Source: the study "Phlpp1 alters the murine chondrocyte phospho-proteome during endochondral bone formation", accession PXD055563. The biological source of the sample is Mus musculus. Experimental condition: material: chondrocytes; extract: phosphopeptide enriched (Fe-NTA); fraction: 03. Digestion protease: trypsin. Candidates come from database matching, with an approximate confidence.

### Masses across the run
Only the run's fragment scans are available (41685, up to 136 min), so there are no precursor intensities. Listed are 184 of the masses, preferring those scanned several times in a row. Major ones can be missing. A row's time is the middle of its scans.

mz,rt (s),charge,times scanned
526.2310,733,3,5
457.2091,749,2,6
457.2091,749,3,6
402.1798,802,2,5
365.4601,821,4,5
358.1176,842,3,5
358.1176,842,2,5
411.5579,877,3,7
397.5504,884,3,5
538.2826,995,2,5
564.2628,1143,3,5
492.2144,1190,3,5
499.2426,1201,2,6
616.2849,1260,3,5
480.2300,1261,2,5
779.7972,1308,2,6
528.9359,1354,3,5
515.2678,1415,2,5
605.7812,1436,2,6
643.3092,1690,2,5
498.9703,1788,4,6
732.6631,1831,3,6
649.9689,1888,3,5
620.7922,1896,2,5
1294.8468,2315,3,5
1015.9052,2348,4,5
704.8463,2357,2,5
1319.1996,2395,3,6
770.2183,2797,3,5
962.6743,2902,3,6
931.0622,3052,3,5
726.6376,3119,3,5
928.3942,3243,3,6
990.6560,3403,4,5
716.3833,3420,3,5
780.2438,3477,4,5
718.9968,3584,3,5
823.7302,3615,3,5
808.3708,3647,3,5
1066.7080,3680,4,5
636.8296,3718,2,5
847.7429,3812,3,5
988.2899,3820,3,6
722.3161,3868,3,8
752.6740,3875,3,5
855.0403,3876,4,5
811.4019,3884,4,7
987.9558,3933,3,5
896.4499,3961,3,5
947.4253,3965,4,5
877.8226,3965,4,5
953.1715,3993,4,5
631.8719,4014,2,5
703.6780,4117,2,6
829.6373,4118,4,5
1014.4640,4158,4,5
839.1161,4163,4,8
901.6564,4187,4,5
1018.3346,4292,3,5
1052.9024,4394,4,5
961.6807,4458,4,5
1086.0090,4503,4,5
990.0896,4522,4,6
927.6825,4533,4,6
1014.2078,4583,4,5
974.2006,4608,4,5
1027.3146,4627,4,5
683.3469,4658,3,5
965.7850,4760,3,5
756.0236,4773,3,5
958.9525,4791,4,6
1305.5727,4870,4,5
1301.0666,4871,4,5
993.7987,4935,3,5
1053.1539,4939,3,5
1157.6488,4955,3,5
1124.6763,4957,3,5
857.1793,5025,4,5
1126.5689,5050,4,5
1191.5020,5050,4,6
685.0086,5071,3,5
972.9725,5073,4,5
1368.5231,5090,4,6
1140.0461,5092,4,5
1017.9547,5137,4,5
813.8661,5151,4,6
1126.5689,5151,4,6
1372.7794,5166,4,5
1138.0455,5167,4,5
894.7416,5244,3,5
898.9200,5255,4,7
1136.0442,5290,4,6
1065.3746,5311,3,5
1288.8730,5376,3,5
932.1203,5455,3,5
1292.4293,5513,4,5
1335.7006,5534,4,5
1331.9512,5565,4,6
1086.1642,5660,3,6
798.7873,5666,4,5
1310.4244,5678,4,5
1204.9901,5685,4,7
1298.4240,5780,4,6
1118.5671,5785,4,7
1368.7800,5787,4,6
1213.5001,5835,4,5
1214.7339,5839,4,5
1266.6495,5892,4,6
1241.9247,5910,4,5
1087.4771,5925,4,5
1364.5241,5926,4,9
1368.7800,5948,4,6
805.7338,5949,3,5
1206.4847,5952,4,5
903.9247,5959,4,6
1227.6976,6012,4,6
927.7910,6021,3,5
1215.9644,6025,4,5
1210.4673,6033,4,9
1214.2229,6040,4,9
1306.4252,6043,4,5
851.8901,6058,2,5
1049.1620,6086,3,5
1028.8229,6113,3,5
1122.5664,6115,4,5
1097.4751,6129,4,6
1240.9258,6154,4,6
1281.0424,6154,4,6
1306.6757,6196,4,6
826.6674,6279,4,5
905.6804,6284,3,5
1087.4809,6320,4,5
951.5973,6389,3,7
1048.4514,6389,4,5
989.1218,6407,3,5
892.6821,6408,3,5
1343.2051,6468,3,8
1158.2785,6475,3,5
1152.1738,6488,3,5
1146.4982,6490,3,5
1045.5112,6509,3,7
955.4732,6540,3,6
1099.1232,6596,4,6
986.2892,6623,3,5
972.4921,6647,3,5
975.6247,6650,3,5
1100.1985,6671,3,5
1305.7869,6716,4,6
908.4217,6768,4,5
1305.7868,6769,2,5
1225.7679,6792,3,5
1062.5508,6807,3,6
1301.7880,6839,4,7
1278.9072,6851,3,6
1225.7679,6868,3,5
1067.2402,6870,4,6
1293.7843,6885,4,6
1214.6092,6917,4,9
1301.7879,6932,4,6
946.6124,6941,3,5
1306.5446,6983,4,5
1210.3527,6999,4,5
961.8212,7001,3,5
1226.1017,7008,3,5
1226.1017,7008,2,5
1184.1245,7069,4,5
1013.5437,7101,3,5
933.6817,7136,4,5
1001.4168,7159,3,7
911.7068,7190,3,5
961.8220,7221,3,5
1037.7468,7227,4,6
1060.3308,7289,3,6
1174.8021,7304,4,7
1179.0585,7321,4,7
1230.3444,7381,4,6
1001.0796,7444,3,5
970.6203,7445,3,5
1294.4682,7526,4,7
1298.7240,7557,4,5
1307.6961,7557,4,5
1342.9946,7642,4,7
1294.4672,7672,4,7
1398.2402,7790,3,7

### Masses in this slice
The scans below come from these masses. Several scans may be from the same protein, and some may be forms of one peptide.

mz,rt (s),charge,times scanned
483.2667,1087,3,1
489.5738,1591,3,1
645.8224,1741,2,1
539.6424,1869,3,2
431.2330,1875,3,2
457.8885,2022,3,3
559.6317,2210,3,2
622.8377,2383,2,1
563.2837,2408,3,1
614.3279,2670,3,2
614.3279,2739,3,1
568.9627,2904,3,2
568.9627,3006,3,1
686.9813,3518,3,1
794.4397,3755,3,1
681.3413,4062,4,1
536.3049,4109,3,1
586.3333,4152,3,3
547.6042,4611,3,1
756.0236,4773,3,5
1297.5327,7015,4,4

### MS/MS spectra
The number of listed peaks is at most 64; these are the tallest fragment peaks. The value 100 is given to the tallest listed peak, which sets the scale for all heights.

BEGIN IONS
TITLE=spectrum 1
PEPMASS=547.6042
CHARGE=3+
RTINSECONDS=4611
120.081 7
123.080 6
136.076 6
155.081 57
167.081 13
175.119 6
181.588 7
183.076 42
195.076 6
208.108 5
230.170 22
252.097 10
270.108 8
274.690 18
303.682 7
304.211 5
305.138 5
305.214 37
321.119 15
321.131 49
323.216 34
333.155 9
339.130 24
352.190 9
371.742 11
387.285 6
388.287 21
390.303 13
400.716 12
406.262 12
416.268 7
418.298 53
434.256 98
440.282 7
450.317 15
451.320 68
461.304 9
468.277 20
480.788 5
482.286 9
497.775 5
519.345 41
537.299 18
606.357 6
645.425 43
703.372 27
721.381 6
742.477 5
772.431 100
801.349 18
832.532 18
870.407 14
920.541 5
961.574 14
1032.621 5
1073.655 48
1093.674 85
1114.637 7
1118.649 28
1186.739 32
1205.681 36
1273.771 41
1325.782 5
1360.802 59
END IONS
Assignments: 451.320 [y1]; 274.690 [y2(2+)]; 645.425 [y3]; 323.216 [y3(2+)]; 742.477 [y4]; 371.742 [y4(2+)]; 468.277 [b1]; 537.299 [b2-98]; 801.349 [b4-98]; 440.282 [a1]; 136.076 [Y immonium]; 305.214 [cleaved tag]
Top candidate: (tmtpro)-YS(ph)PS(ph)PPPK(tmtpro)
Confidence: 99%

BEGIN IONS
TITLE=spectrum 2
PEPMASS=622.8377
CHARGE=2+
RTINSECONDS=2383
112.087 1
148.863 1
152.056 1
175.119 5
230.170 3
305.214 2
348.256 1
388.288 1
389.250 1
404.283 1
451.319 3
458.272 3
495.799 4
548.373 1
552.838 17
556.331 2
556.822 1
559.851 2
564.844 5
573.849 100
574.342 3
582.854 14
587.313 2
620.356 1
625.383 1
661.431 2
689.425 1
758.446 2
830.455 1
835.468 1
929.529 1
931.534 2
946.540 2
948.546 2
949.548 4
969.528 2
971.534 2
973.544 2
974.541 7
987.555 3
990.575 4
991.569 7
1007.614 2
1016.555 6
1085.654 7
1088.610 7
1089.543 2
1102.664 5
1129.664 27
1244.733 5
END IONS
Assignments: 175.119 [y1]; 389.250 [y3]; 404.283 [b1]; 689.425 [b3]; 458.272 [y4-98]; 587.313 [y5-98]; 758.446 [b4-98]; 661.431 [a3]; 573.849 [parent-98(2+)]; 112.087 [R-17 immonium]; 305.214 [cleaved tag]
Top candidate: (tmtpro)-VRES(ph)ITR
Confidence: 98%

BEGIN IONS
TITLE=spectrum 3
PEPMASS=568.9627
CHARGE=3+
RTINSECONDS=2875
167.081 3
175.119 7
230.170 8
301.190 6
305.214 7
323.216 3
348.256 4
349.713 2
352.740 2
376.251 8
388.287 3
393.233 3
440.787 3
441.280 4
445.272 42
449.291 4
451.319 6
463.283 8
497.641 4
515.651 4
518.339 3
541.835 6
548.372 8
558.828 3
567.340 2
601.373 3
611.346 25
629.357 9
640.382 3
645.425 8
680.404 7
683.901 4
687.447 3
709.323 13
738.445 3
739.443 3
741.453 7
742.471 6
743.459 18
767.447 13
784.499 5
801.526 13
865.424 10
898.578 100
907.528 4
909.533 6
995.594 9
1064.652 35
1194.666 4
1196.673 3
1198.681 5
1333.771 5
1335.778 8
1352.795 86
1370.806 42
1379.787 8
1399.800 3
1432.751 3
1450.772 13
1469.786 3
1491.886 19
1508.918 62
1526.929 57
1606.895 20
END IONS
Assignments: 175.119 [y1]; 352.740 [y3(2+)]; 801.526 [y4]; 898.578 [y5]; 376.251 [b1]; 687.447 [y3-17]; 784.499 [y4-17]; 441.280 [y5-17(2+)]; 1064.652 [y7-98]; 445.272 [b2-98]; 709.323 [b4-98]; 348.256 [a1]; 305.214 [cleaved tag]
Top candidate: (tmtpro)-AS(ph)PS(ph)PPPK(tmtpro)R
Confidence: 99%

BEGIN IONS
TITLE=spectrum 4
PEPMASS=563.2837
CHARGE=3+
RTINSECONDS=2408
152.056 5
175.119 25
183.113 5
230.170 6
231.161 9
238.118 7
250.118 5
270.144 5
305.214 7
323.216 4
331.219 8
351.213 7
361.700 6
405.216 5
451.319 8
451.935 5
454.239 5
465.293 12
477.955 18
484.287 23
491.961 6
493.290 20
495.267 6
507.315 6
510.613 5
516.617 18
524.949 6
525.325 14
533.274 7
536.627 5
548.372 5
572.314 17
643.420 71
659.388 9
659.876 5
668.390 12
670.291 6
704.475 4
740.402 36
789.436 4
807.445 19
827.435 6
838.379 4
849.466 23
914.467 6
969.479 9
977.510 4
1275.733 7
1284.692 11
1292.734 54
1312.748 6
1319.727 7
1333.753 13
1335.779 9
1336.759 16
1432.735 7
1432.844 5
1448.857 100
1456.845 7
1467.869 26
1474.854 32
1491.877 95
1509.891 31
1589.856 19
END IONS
Assignments: 175.119 [y1]; 331.219 [y2]; 525.325 [y4]; 231.161 [b1(2+)]; 507.315 [y4-18]; 849.466 [y8-98]; 643.420 [b3-98]; 454.239 [b5-18(2+)]; 533.274 [b7-98(2+)]; 305.214 [cleaved tag]
Top candidate: (tmtpro)-RLS(ph)PSAS(ph)PPRR
Confidence: 60%
Next best: (tmtpro)-RLS(ph)PS(ph)ASPPRR (confidence 40%)
The site of the modification is ambiguous.

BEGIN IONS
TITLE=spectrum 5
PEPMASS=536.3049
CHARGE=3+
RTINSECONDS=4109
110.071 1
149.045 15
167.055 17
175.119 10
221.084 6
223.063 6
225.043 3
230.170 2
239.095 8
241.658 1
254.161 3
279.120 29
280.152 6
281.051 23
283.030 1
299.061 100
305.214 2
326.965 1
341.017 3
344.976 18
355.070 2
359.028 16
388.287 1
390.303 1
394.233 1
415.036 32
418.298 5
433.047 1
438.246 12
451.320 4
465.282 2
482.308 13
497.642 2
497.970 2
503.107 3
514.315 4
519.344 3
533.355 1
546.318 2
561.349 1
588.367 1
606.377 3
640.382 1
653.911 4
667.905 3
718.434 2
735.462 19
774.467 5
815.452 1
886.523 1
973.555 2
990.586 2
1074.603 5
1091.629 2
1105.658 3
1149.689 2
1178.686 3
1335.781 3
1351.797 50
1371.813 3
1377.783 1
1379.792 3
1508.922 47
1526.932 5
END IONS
Assignments: 175.119 [y1]; 482.308 [y4]; 241.658 [y4(2+)]; 735.462 [y6]; 418.298 [b1]; 519.344 [b2]; 606.377 [b3]; 465.282 [y4-17]; 718.434 [y6-17]; 990.586 [y9-98]; 1091.629 [y10-98]; 546.318 [y10-98(2+)]; 588.367 [b3-18]; 774.467 [b5-98]; 514.315 [b7-98(2+)]; 667.905 [b10-98(2+)]; 390.303 [a1]; 305.214 [cleaved tag]
Top candidate: (tmtpro)-ITSVS(ph)PRPPIR
Confidence: 90%

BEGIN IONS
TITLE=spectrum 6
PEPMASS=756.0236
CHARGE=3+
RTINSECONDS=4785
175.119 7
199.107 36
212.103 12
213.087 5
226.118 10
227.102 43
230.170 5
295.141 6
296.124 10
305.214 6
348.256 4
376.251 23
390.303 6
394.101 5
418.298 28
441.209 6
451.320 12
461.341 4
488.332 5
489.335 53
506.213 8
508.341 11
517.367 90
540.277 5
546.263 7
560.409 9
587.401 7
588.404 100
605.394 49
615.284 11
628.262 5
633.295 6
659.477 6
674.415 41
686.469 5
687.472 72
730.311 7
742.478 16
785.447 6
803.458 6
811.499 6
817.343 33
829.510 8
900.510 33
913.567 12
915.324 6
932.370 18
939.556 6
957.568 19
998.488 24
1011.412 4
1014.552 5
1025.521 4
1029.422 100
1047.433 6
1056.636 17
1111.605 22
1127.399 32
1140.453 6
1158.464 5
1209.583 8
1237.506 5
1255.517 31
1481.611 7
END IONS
Assignments: 175.119 [y1]; 546.263 [y4]; 915.324 [y7]; 1127.399 [y9]; 376.251 [b1]; 489.335 [b2]; 588.404 [b3]; 687.472 [b4]; 913.567 [b6]; 615.284 [y5-98]; 730.311 [y6-98]; 817.343 [y7-98]; 932.370 [y8-98]; 1029.422 [y9-98]; 1158.464 [y10-98]; 1255.517 [y11-98]; 628.262 [y11-98(2+)]; 1481.611 [y13-98]; 348.256 [a1]; 461.341 [a2]; 560.409 [a3]; 659.477 [a4]; 199.107 [int PE-28]; 213.087 [int PD]; 227.102 [int PE]; 305.214 [cleaved tag]
Top candidate: (tmtpro)-ALVVPEPEPDSDS(ph)NQER
Confidence: 70%
Next best: (tmtpro)-ALVVPEPEPDS(ph)DSNQER (confidence 25%)
The site of the modification is ambiguous.

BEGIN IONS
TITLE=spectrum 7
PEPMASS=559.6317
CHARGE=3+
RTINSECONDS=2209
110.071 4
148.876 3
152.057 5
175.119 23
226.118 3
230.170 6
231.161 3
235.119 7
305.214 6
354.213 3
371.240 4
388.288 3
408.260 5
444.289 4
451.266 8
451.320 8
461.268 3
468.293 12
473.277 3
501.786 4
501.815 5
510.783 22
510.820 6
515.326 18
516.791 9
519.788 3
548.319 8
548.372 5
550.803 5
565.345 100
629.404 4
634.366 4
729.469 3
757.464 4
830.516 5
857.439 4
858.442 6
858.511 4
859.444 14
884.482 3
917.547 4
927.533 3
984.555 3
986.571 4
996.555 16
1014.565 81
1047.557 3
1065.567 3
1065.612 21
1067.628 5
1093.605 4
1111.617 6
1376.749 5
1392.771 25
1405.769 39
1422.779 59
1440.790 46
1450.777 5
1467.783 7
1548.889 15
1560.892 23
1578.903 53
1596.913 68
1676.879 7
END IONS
Assignments: 175.119 [y1]; 371.240 [y3]; 468.293 [y4]; 565.345 [y5]; 231.161 [b1(2+)]; 629.404 [b3]; 757.464 [b4]; 858.511 [b5]; 473.277 [b6(2+)]; 354.213 [y3-17]; 451.266 [y4-17]; 548.319 [y5-17]; 634.366 [y6-98]; 1047.557 [y10-98]; 515.326 [b2-17]; 927.533 [b6-18]; 1014.565 [b7-98]; 1111.617 [b8-98]; 729.469 [a4]; 830.516 [a5]; 1676.879 [parent]; 305.214 [cleaved tag]
Top candidate: (tmtpro)-RAPQTSS(ph)PPPVR
Confidence: 95%

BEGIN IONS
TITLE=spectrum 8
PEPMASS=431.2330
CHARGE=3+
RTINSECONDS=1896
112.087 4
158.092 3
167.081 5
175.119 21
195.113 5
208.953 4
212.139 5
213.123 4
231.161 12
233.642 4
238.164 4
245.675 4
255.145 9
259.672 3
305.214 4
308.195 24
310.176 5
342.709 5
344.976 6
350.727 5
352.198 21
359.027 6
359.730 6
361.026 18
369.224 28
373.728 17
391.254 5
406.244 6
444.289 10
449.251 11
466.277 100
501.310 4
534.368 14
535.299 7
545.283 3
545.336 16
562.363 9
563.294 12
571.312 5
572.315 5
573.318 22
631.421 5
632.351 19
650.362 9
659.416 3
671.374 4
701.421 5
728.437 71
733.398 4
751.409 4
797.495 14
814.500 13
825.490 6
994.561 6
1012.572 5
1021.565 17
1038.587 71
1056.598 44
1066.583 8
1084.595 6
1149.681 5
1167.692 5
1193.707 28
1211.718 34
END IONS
Assignments: 175.119 [y1]; 369.224 [y3]; 466.277 [y4]; 233.642 [y4(2+)]; 231.161 [b1(2+)]; 562.363 [b2]; 659.416 [b3]; 158.092 [y1-17]; 255.145 [y2-17]; 352.198 [y3-17]; 449.251 [y4-17]; 535.299 [y5-98]; 632.351 [y6-98]; 733.398 [y7-98]; 545.336 [b2-17]; 728.437 [b4-98]; 825.490 [b5-98]; 534.368 [a2]; 631.421 [a3]; 195.113 [int PP]; 112.087 [R-17 immonium]; 305.214 [cleaved tag]
Top candidate: (tmtpro)-RTPS(ph)PPPR
Confidence: 99%

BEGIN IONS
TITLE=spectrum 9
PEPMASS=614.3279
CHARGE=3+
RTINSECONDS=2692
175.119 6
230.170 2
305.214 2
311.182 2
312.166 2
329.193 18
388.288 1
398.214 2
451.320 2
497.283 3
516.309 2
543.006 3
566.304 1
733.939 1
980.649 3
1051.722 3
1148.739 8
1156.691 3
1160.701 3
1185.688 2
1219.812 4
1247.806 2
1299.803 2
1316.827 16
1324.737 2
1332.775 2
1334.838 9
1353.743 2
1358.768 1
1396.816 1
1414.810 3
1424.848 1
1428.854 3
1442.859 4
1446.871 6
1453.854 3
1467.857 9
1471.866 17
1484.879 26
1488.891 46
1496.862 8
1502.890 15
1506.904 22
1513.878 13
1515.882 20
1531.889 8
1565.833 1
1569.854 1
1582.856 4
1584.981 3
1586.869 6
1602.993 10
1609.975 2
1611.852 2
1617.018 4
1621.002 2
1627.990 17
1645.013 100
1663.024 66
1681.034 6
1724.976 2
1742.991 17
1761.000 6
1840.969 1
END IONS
Assignments: 175.119 [y1]; 329.193 [y3]; 980.649 [b3]; 311.182 [y3-18]; 312.166 [y3-17]; 398.214 [y4-98]; 497.283 [y5-98]; 1148.739 [b5-98]; 1247.806 [b6-98]; 1414.810 [b7-98]; 1840.969 [parent]; 305.214 [cleaved tag]
Top candidate: (tmtpro)-K(tmtpro)SRVS(ph)VS(ph)PGR
Confidence: 85%

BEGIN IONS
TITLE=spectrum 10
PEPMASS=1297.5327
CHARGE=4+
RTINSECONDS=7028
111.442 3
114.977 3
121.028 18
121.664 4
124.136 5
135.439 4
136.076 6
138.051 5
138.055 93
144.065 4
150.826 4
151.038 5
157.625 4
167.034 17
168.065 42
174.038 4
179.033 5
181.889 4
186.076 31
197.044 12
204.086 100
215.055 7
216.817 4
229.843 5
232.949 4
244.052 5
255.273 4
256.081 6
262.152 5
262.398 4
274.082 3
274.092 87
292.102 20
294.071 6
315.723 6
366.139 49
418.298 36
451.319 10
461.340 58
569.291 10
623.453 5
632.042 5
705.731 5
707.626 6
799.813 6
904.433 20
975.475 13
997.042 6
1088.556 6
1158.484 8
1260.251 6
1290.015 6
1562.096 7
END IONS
Assignments: no ion series assigned
Top candidate: none found

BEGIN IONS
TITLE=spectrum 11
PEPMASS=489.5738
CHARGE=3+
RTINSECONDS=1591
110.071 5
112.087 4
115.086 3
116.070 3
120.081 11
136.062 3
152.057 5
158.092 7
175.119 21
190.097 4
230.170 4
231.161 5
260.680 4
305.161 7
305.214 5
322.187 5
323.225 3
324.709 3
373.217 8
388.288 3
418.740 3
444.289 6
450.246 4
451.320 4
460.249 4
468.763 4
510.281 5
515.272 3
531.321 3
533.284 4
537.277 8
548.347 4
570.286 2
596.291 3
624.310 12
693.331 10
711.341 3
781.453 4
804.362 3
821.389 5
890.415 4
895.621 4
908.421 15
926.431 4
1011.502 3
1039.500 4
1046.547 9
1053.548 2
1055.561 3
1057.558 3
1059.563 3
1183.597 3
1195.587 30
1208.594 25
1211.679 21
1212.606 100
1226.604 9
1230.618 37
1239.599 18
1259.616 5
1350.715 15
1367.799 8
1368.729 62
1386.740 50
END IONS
Assignments: 175.119 [y1]; 322.187 [y2]; 450.246 [y3]; 537.277 [y4]; 624.310 [y5]; 231.161 [b1(2+)]; 548.347 [b2]; 158.092 [y1-17]; 305.161 [y2-17]; 693.331 [y6-98]; 821.389 [y7-98]; 908.421 [y8-98]; 531.321 [b2-17]; 373.217 [b4-98(2+)]; 460.249 [b6-98(2+)]; 112.087 [R-17 immonium]; 120.081 [F immonium]; 305.214 [cleaved tag]
Top candidate: (tmtpro)-RSQS(ph)SSQFR
Confidence: 98%

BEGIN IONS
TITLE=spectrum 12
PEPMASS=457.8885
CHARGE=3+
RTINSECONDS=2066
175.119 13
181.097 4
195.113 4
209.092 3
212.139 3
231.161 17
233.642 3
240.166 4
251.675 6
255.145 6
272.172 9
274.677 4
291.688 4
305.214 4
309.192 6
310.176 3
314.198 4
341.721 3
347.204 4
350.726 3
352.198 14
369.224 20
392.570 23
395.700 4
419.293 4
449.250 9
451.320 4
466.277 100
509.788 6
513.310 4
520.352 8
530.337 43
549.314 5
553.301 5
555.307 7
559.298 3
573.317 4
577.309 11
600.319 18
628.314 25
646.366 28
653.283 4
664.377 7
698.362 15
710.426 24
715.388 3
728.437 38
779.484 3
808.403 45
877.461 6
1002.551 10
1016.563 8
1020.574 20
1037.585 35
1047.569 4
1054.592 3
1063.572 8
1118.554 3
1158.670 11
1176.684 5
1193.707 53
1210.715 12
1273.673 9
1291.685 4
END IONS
Assignments: 175.119 [y1]; 272.172 [y2]; 369.224 [y3]; 466.277 [y4]; 233.642 [y4(2+)]; 231.161 [b1(2+)]; 628.314 [b2]; 255.145 [y2-17]; 352.198 [y3-17]; 449.250 [y4-17]; 549.314 [y5-98]; 646.366 [y6-98]; 530.337 [b2-98]; 314.198 [b3-98(2+)]; 808.403 [b4-98]; 600.319 [a2]; 195.113 [int PP]; 305.214 [cleaved tag]
Top candidate: (tmtpro)-RS(ph)PT(ph)PPPR
Confidence: 99%

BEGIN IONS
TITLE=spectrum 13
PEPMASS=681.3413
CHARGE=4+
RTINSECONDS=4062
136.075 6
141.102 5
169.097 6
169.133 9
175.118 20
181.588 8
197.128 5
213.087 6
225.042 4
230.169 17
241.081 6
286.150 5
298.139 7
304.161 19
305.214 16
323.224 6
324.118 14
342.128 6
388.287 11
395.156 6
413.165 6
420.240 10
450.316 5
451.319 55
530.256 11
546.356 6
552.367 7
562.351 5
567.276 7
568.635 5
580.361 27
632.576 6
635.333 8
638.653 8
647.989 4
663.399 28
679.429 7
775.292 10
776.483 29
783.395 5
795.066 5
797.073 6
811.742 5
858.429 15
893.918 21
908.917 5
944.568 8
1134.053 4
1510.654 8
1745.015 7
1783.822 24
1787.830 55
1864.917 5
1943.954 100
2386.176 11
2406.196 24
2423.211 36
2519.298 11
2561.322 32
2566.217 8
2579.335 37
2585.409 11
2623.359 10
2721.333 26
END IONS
Assignments: no ion series assigned
Top candidate: not identified

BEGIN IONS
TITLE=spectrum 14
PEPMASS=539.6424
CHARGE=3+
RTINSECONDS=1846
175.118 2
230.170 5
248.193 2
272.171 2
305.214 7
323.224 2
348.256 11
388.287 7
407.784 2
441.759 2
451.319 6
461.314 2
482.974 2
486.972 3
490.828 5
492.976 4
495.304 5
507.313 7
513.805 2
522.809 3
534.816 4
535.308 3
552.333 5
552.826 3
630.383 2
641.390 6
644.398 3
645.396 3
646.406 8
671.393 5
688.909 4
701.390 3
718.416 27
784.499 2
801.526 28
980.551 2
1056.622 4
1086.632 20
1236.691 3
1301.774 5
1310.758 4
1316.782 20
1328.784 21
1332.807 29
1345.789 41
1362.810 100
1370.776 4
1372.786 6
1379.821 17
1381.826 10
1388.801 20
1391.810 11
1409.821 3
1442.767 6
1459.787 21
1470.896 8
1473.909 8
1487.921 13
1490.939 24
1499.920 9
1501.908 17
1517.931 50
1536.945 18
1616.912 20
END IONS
Assignments: 451.319 [y1]; 801.526 [y4]; 461.314 [b1]; 784.499 [y4-17]; 718.416 [b4-98]; 534.816 [b7-98(2+)]; 1616.912 [parent]; 305.214 [cleaved tag]
Top candidate: (tmtpro)-RTSS(ph)PPRK(tmtpro)
Confidence: 20%
Next best: (tmtpro)-RT(ph)SSPPRK(tmtpro) (confidence 20%); (tmtpro)-RTS(ph)SPPRK(tmtpro) (confidence 15%)
The site of the modification is ambiguous.

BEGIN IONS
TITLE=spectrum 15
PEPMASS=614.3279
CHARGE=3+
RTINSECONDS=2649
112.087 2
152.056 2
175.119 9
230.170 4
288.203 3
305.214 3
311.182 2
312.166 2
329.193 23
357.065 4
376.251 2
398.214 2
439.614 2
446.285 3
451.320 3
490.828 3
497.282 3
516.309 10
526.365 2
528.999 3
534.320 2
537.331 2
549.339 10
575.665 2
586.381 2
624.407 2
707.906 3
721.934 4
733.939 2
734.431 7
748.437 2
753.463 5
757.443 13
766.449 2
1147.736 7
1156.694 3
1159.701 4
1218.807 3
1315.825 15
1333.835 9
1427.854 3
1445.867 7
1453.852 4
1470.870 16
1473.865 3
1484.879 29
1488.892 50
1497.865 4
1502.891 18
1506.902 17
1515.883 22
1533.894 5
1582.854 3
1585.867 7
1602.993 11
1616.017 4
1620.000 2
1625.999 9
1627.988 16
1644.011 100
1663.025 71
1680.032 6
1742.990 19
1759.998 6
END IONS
Assignments: 175.119 [y1]; 329.193 [y3]; 490.828 [b3(2+)]; 311.182 [y3-18]; 312.166 [y3-17]; 398.214 [y4-98]; 497.282 [y5-98]; 624.407 [b6-98(2+)]; 707.906 [b7-98(2+)]; 112.087 [R-17 immonium]; 305.214 [cleaved tag]
Top candidate: (tmtpro)-K(tmtpro)SRVS(ph)VS(ph)PGR
Confidence: 85%
Next best: (tmtpro)-K(tmtpro)S(ph)RVSVS(ph)PGR (confidence 5%)
The site of the modification is ambiguous.

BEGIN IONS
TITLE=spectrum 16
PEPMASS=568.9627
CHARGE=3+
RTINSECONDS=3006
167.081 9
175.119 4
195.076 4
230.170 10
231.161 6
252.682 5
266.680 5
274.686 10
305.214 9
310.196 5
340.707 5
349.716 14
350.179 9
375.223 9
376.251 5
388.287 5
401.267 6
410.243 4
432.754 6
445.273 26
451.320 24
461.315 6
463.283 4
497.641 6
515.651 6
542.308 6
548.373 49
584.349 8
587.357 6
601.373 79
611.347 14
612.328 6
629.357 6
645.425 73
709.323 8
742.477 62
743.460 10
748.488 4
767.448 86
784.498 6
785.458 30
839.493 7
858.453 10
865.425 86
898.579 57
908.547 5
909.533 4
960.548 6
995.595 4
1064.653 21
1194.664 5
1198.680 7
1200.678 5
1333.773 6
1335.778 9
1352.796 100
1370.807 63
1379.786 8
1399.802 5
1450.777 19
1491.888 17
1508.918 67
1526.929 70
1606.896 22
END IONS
Assignments: 451.320 [y1]; 548.373 [y2]; 645.425 [y3]; 742.477 [y4]; 461.315 [b1]; 231.161 [b1(2+)]; 266.680 [b2(2+)]; 350.179 [b3(2+)]; 908.547 [y6-98]; 601.373 [b3-98]; 349.716 [b4-98(2+)]; 865.425 [b5-98]; 305.214 [cleaved tag]
Top candidate: (tmtpro)-RAS(ph)PS(ph)PPPK(tmtpro)
Confidence: 99%

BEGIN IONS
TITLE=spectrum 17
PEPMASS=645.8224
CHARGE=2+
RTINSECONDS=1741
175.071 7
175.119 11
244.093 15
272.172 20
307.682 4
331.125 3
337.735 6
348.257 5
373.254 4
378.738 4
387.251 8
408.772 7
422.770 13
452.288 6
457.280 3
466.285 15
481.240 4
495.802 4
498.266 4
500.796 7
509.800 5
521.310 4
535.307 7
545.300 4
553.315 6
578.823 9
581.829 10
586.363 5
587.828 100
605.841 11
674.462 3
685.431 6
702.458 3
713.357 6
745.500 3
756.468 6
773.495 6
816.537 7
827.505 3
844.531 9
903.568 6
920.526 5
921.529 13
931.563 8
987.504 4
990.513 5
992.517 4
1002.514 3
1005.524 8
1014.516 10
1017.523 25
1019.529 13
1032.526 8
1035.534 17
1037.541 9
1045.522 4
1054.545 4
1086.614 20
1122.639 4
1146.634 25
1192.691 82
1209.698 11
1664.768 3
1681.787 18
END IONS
Assignments: 702.458 [b4]; 773.495 [b5]; 387.251 [b5(2+)]; 844.531 [b6]; 422.770 [b6(2+)]; 931.563 [b7]; 466.285 [b7(2+)]; 509.800 [b8(2+)]; 175.071 [y2-98]; 586.363 [b3-17]; 685.431 [b4-17]; 756.468 [b5-17]; 378.738 [b5-17(2+)]; 827.505 [b6-17]; 457.280 [b7-18(2+)]; 500.796 [b8-18(2+)]; 674.462 [a4]; 745.500 [a5]; 816.537 [a6]; 903.568 [a7]
Top candidate: (tmtpro)-RAAVAASSS(ph)S
Confidence: 65%
Next best: (tmtpro)-RAAVAASSSS(ph) (confidence 20%); (tmtpro)-RAAVAASS(ph)SS (confidence 10%)
The site of the modification is ambiguous.

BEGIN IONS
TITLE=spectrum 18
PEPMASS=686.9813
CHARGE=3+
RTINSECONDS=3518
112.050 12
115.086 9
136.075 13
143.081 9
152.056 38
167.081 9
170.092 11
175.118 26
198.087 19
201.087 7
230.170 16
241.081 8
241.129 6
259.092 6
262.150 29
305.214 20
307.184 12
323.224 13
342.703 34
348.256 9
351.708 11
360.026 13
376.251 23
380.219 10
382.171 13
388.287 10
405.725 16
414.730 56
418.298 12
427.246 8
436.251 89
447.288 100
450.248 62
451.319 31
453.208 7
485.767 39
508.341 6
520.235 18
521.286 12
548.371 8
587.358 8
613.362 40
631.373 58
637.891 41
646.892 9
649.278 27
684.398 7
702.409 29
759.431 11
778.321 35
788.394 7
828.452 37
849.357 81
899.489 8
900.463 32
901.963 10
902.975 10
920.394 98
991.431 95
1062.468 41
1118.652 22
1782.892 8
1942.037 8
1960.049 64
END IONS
Assignments: 175.118 [y1]; 262.150 [y2]; 520.235 [y4]; 649.278 [y5]; 778.321 [y6]; 849.357 [y7]; 920.394 [y8]; 991.431 [y9]; 1062.468 [y10]; 376.251 [b1]; 447.288 [b2]; 631.373 [b4]; 702.409 [b5]; 759.431 [b6]; 613.362 [b4-18]; 684.398 [b5-18]; 828.452 [b7-98]; 899.489 [b8-98]; 348.256 [a1]; 115.086 [int AA-28]; 143.081 [int AA]; 201.087 [int AE]; 241.081 [int EE-18]; 259.092 [int EE]; 305.214 [cleaved tag]
Top candidate: (tmtpro)-AAPSAGS(ph)AAAAAEEEESR
Confidence: 99%

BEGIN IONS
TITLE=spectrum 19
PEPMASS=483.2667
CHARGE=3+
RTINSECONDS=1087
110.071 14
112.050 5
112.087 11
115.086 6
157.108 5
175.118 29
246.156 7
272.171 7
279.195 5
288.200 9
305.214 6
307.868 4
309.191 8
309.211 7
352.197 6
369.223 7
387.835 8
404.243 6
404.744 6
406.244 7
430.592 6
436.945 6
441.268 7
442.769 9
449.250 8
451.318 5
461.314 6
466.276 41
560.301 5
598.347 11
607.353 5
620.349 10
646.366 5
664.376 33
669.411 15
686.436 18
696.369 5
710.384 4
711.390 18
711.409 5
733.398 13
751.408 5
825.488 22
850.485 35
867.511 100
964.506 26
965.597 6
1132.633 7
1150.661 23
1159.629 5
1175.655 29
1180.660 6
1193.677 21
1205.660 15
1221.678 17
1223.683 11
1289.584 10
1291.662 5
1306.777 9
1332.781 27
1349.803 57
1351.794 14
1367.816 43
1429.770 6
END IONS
Relative to scan 12, this peptide measures about 76.13 Da heavier. Recurring here: that scan's y1, y2, y3 and y4.
Assignments: 175.118 [y1]; 272.171 [y2]; 369.223 [y3]; 466.276 [y4]; 664.376 [y6]; 461.314 [b1]; 309.211 [b2(2+)]; 157.108 [y1-18]; 352.197 [y3-17]; 449.250 [y4-17]; 646.366 [y6-18]; 733.398 [y7-98]; 686.436 [b3-98]; 964.506 [b5-18]; 442.769 [b5-98(2+)]; 112.087 [R-17 immonium]; 305.214 [cleaved tag]
Top candidate: (tmtpro)-RRS(ph)PTPPPR
Confidence: 98%

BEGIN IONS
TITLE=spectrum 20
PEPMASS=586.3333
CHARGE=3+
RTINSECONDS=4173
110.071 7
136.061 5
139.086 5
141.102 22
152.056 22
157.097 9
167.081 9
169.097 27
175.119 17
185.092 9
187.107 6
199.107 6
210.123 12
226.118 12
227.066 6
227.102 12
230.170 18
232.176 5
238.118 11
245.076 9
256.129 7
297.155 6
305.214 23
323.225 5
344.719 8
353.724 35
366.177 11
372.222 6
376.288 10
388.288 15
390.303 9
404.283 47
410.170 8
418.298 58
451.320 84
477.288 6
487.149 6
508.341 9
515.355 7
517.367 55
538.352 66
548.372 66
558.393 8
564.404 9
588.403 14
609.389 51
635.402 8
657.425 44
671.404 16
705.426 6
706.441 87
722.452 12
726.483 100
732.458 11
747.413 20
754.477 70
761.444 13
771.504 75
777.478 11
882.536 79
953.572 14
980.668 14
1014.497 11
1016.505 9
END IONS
Assignments: 451.320 [y1]; 538.352 [y2]; 609.389 [y3]; 706.441 [y4]; 353.724 [y4(2+)]; 777.478 [y5]; 404.283 [b1]; 517.367 [b2]; 588.403 [b3]; 344.719 [y4-18(2+)]; 657.425 [b4-98]; 754.477 [b5-98]; 882.536 [b6-98]; 953.572 [b7-98]; 376.288 [a1]; 141.102 [int AP-28]; 169.097 [int AP]; 226.118 [int PQ]; 238.118 [int PAS-18]; 256.129 [int PAS]; 297.155 [int PQA]; 305.214 [cleaved tag]
Top candidate: (tmtpro)-VIAS(ph)PQAPASK(tmtpro)
Confidence: 99%

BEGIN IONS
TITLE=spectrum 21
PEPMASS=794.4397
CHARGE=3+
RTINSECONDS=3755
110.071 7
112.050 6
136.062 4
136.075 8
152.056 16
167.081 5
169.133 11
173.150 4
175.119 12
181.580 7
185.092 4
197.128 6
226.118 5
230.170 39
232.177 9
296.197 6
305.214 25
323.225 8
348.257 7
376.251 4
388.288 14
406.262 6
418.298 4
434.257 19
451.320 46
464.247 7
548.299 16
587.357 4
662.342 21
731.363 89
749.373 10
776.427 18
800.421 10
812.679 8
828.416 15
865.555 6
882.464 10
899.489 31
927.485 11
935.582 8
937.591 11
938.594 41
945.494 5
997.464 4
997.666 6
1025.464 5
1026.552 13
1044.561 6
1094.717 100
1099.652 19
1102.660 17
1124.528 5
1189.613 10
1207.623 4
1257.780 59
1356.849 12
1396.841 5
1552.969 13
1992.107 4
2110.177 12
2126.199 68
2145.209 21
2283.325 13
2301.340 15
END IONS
Assignments: 451.320 [y1]; 997.666 [y3]; 1094.717 [y4]; 1257.780 [y5]; 1356.849 [y6]; 1552.969 [y8]; 434.257 [b1]; 548.299 [b2]; 662.342 [b3]; 1025.464 [b6]; 1124.528 [b7]; 731.363 [b4-98]; 828.416 [b5-98]; 927.485 [b6-98]; 1026.552 [b7-98]; 1189.613 [b8-98]; 406.262 [a1]; 997.464 [a6]; 169.133 [int PV-28]; 197.128 [int PV]; 296.197 [int PVV]; 136.075 [Y immonium]; 305.214 [cleaved tag]
Top candidate: (tmtpro)-ENNS(ph)PVVYPNK(tmtpro)K(tmtpro)
Confidence: 99%

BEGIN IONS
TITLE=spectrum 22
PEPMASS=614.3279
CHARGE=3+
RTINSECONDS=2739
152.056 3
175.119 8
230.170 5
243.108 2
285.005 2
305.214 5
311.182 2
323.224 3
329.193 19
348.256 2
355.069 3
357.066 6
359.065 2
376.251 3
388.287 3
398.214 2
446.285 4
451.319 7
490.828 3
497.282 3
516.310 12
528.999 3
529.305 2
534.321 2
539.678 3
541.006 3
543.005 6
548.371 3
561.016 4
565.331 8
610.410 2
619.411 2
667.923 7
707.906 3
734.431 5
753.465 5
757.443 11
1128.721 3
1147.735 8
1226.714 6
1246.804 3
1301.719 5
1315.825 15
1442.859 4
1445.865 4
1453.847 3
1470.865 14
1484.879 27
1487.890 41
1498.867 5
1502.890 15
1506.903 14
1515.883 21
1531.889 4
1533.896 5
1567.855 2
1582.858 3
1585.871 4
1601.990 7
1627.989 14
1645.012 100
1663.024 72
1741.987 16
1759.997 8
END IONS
Same precursor as scan 15, but 2 min later. Shared peaks include scan 15's b3(2+), y1 and y3.
Assignments: 175.119 [y1]; 329.193 [y3]; 490.828 [b3(2+)]; 311.182 [y3-18]; 398.214 [y4-98]; 497.282 [y5-98]; 707.906 [b7-98(2+)]; 305.214 [cleaved tag]
Top candidate: (tmtpro)-K(tmtpro)SRVS(ph)VS(ph)PGR
Confidence: 85%

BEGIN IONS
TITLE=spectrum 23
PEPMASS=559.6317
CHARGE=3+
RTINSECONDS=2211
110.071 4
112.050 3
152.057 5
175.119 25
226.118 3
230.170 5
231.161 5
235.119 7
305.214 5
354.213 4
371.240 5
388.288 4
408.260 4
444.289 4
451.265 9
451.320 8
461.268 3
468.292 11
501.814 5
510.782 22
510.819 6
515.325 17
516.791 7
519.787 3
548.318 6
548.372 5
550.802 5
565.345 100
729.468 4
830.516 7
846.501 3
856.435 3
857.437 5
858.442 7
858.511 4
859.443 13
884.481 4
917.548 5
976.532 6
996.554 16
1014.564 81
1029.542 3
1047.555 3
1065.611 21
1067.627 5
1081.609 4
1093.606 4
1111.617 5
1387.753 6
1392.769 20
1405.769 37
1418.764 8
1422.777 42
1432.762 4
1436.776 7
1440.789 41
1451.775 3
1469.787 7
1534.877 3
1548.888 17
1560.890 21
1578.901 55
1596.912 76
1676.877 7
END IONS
The same precursor as scan 7 and at about the same time. Shared peaks include scan 7's b1(2+), b5, y1, y3, y4 and y5.
Assignments: 175.119 [y1]; 371.240 [y3]; 468.292 [y4]; 565.345 [y5]; 231.161 [b1(2+)]; 858.511 [b5]; 354.213 [y3-17]; 451.265 [y4-17]; 548.318 [y5-17]; 1047.555 [y10-98]; 515.325 [b2-17]; 1014.564 [b7-98]; 1111.617 [b8-98]; 830.516 [a5]; 1676.877 [parent]; 305.214 [cleaved tag]
Top candidate: (tmtpro)-RAPQTSS(ph)PPPVR
Confidence: 75%
Next best: (tmtpro)-RAPQTS(ph)SPPPVR (confidence 20%)
The site of the modification is ambiguous.

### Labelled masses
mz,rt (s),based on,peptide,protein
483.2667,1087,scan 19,(tmtpro)-RRS(ph)PTPPPR,Srrm1
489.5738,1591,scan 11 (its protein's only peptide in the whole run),(tmtpro)-RSQS(ph)SSQFR,Ppp2r5e (rests on one peptide)
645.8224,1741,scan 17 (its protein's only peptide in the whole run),(tmtpro)-RAAVAASSS(ph)S (site uncertain),Rpl37 (rests on one peptide)
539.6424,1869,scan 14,(tmtpro)-RTSS(ph)PPRK(tmtpro) (only a guess),"Srrm1, if the peptide is right"
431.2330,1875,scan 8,(tmtpro)-RTPS(ph)PPPR,Srrm1
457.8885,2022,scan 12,(tmtpro)-RS(ph)PT(ph)PPPR,Srrm1
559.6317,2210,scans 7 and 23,(tmtpro)-RAPQTSS(ph)PPPVR,Srrm1
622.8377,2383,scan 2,(tmtpro)-VRES(ph)ITR,Flnb
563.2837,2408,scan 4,(tmtpro)-RLS(ph)PSAS(ph)PPRR (site uncertain),Srrm1
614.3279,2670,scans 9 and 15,(tmtpro)-K(tmtpro)SRVS(ph)VS(ph)PGR,Srrm1
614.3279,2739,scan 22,(tmtpro)-K(tmtpro)SRVS(ph)VS(ph)PGR,Srrm1
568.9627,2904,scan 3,(tmtpro)-AS(ph)PS(ph)PPPK(tmtpro)R,Srrm1
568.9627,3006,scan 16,(tmtpro)-RAS(ph)PS(ph)PPPK(tmtpro),Srrm1
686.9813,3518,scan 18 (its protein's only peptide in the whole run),(tmtpro)-AAPSAGS(ph)AAAAAEEEESR,Utp18 (rests on one peptide)
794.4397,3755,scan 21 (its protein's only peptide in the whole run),(tmtpro)-ENNS(ph)PVVYPNK(tmtpro)K(tmtpro),Cenpc (rests on one peptide)
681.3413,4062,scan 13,no label,-
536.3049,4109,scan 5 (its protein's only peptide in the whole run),(tmtpro)-ITSVS(ph)PRPPIR,Prr14 (rests on one peptide)
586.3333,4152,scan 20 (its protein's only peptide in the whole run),(tmtpro)-VIAS(ph)PQAPASK(tmtpro),Ccdc86 (rests on one peptide)
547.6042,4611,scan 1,(tmtpro)-YS(ph)PS(ph)PPPK(tmtpro),Srrm1
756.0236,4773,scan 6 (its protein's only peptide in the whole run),(tmtpro)-ALVVPEPEPDSDS(ph)NQER (site uncertain),Rnf20 (rests on one peptide)
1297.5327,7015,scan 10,no label,-

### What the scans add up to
- Scans 1, 3, 4, 7, 8, 9, 12, 15, 16, 19, 22 and 23: 9 peptides of Serine/arginine repetitive matrix protein 1 (Srrm1, Q52KI8). These scans cover residues 385-395, 423-432, 589-597, 599-606, 623-630, 643-652 and 708-719 of its 946 residues. Scan 14 may belong here too.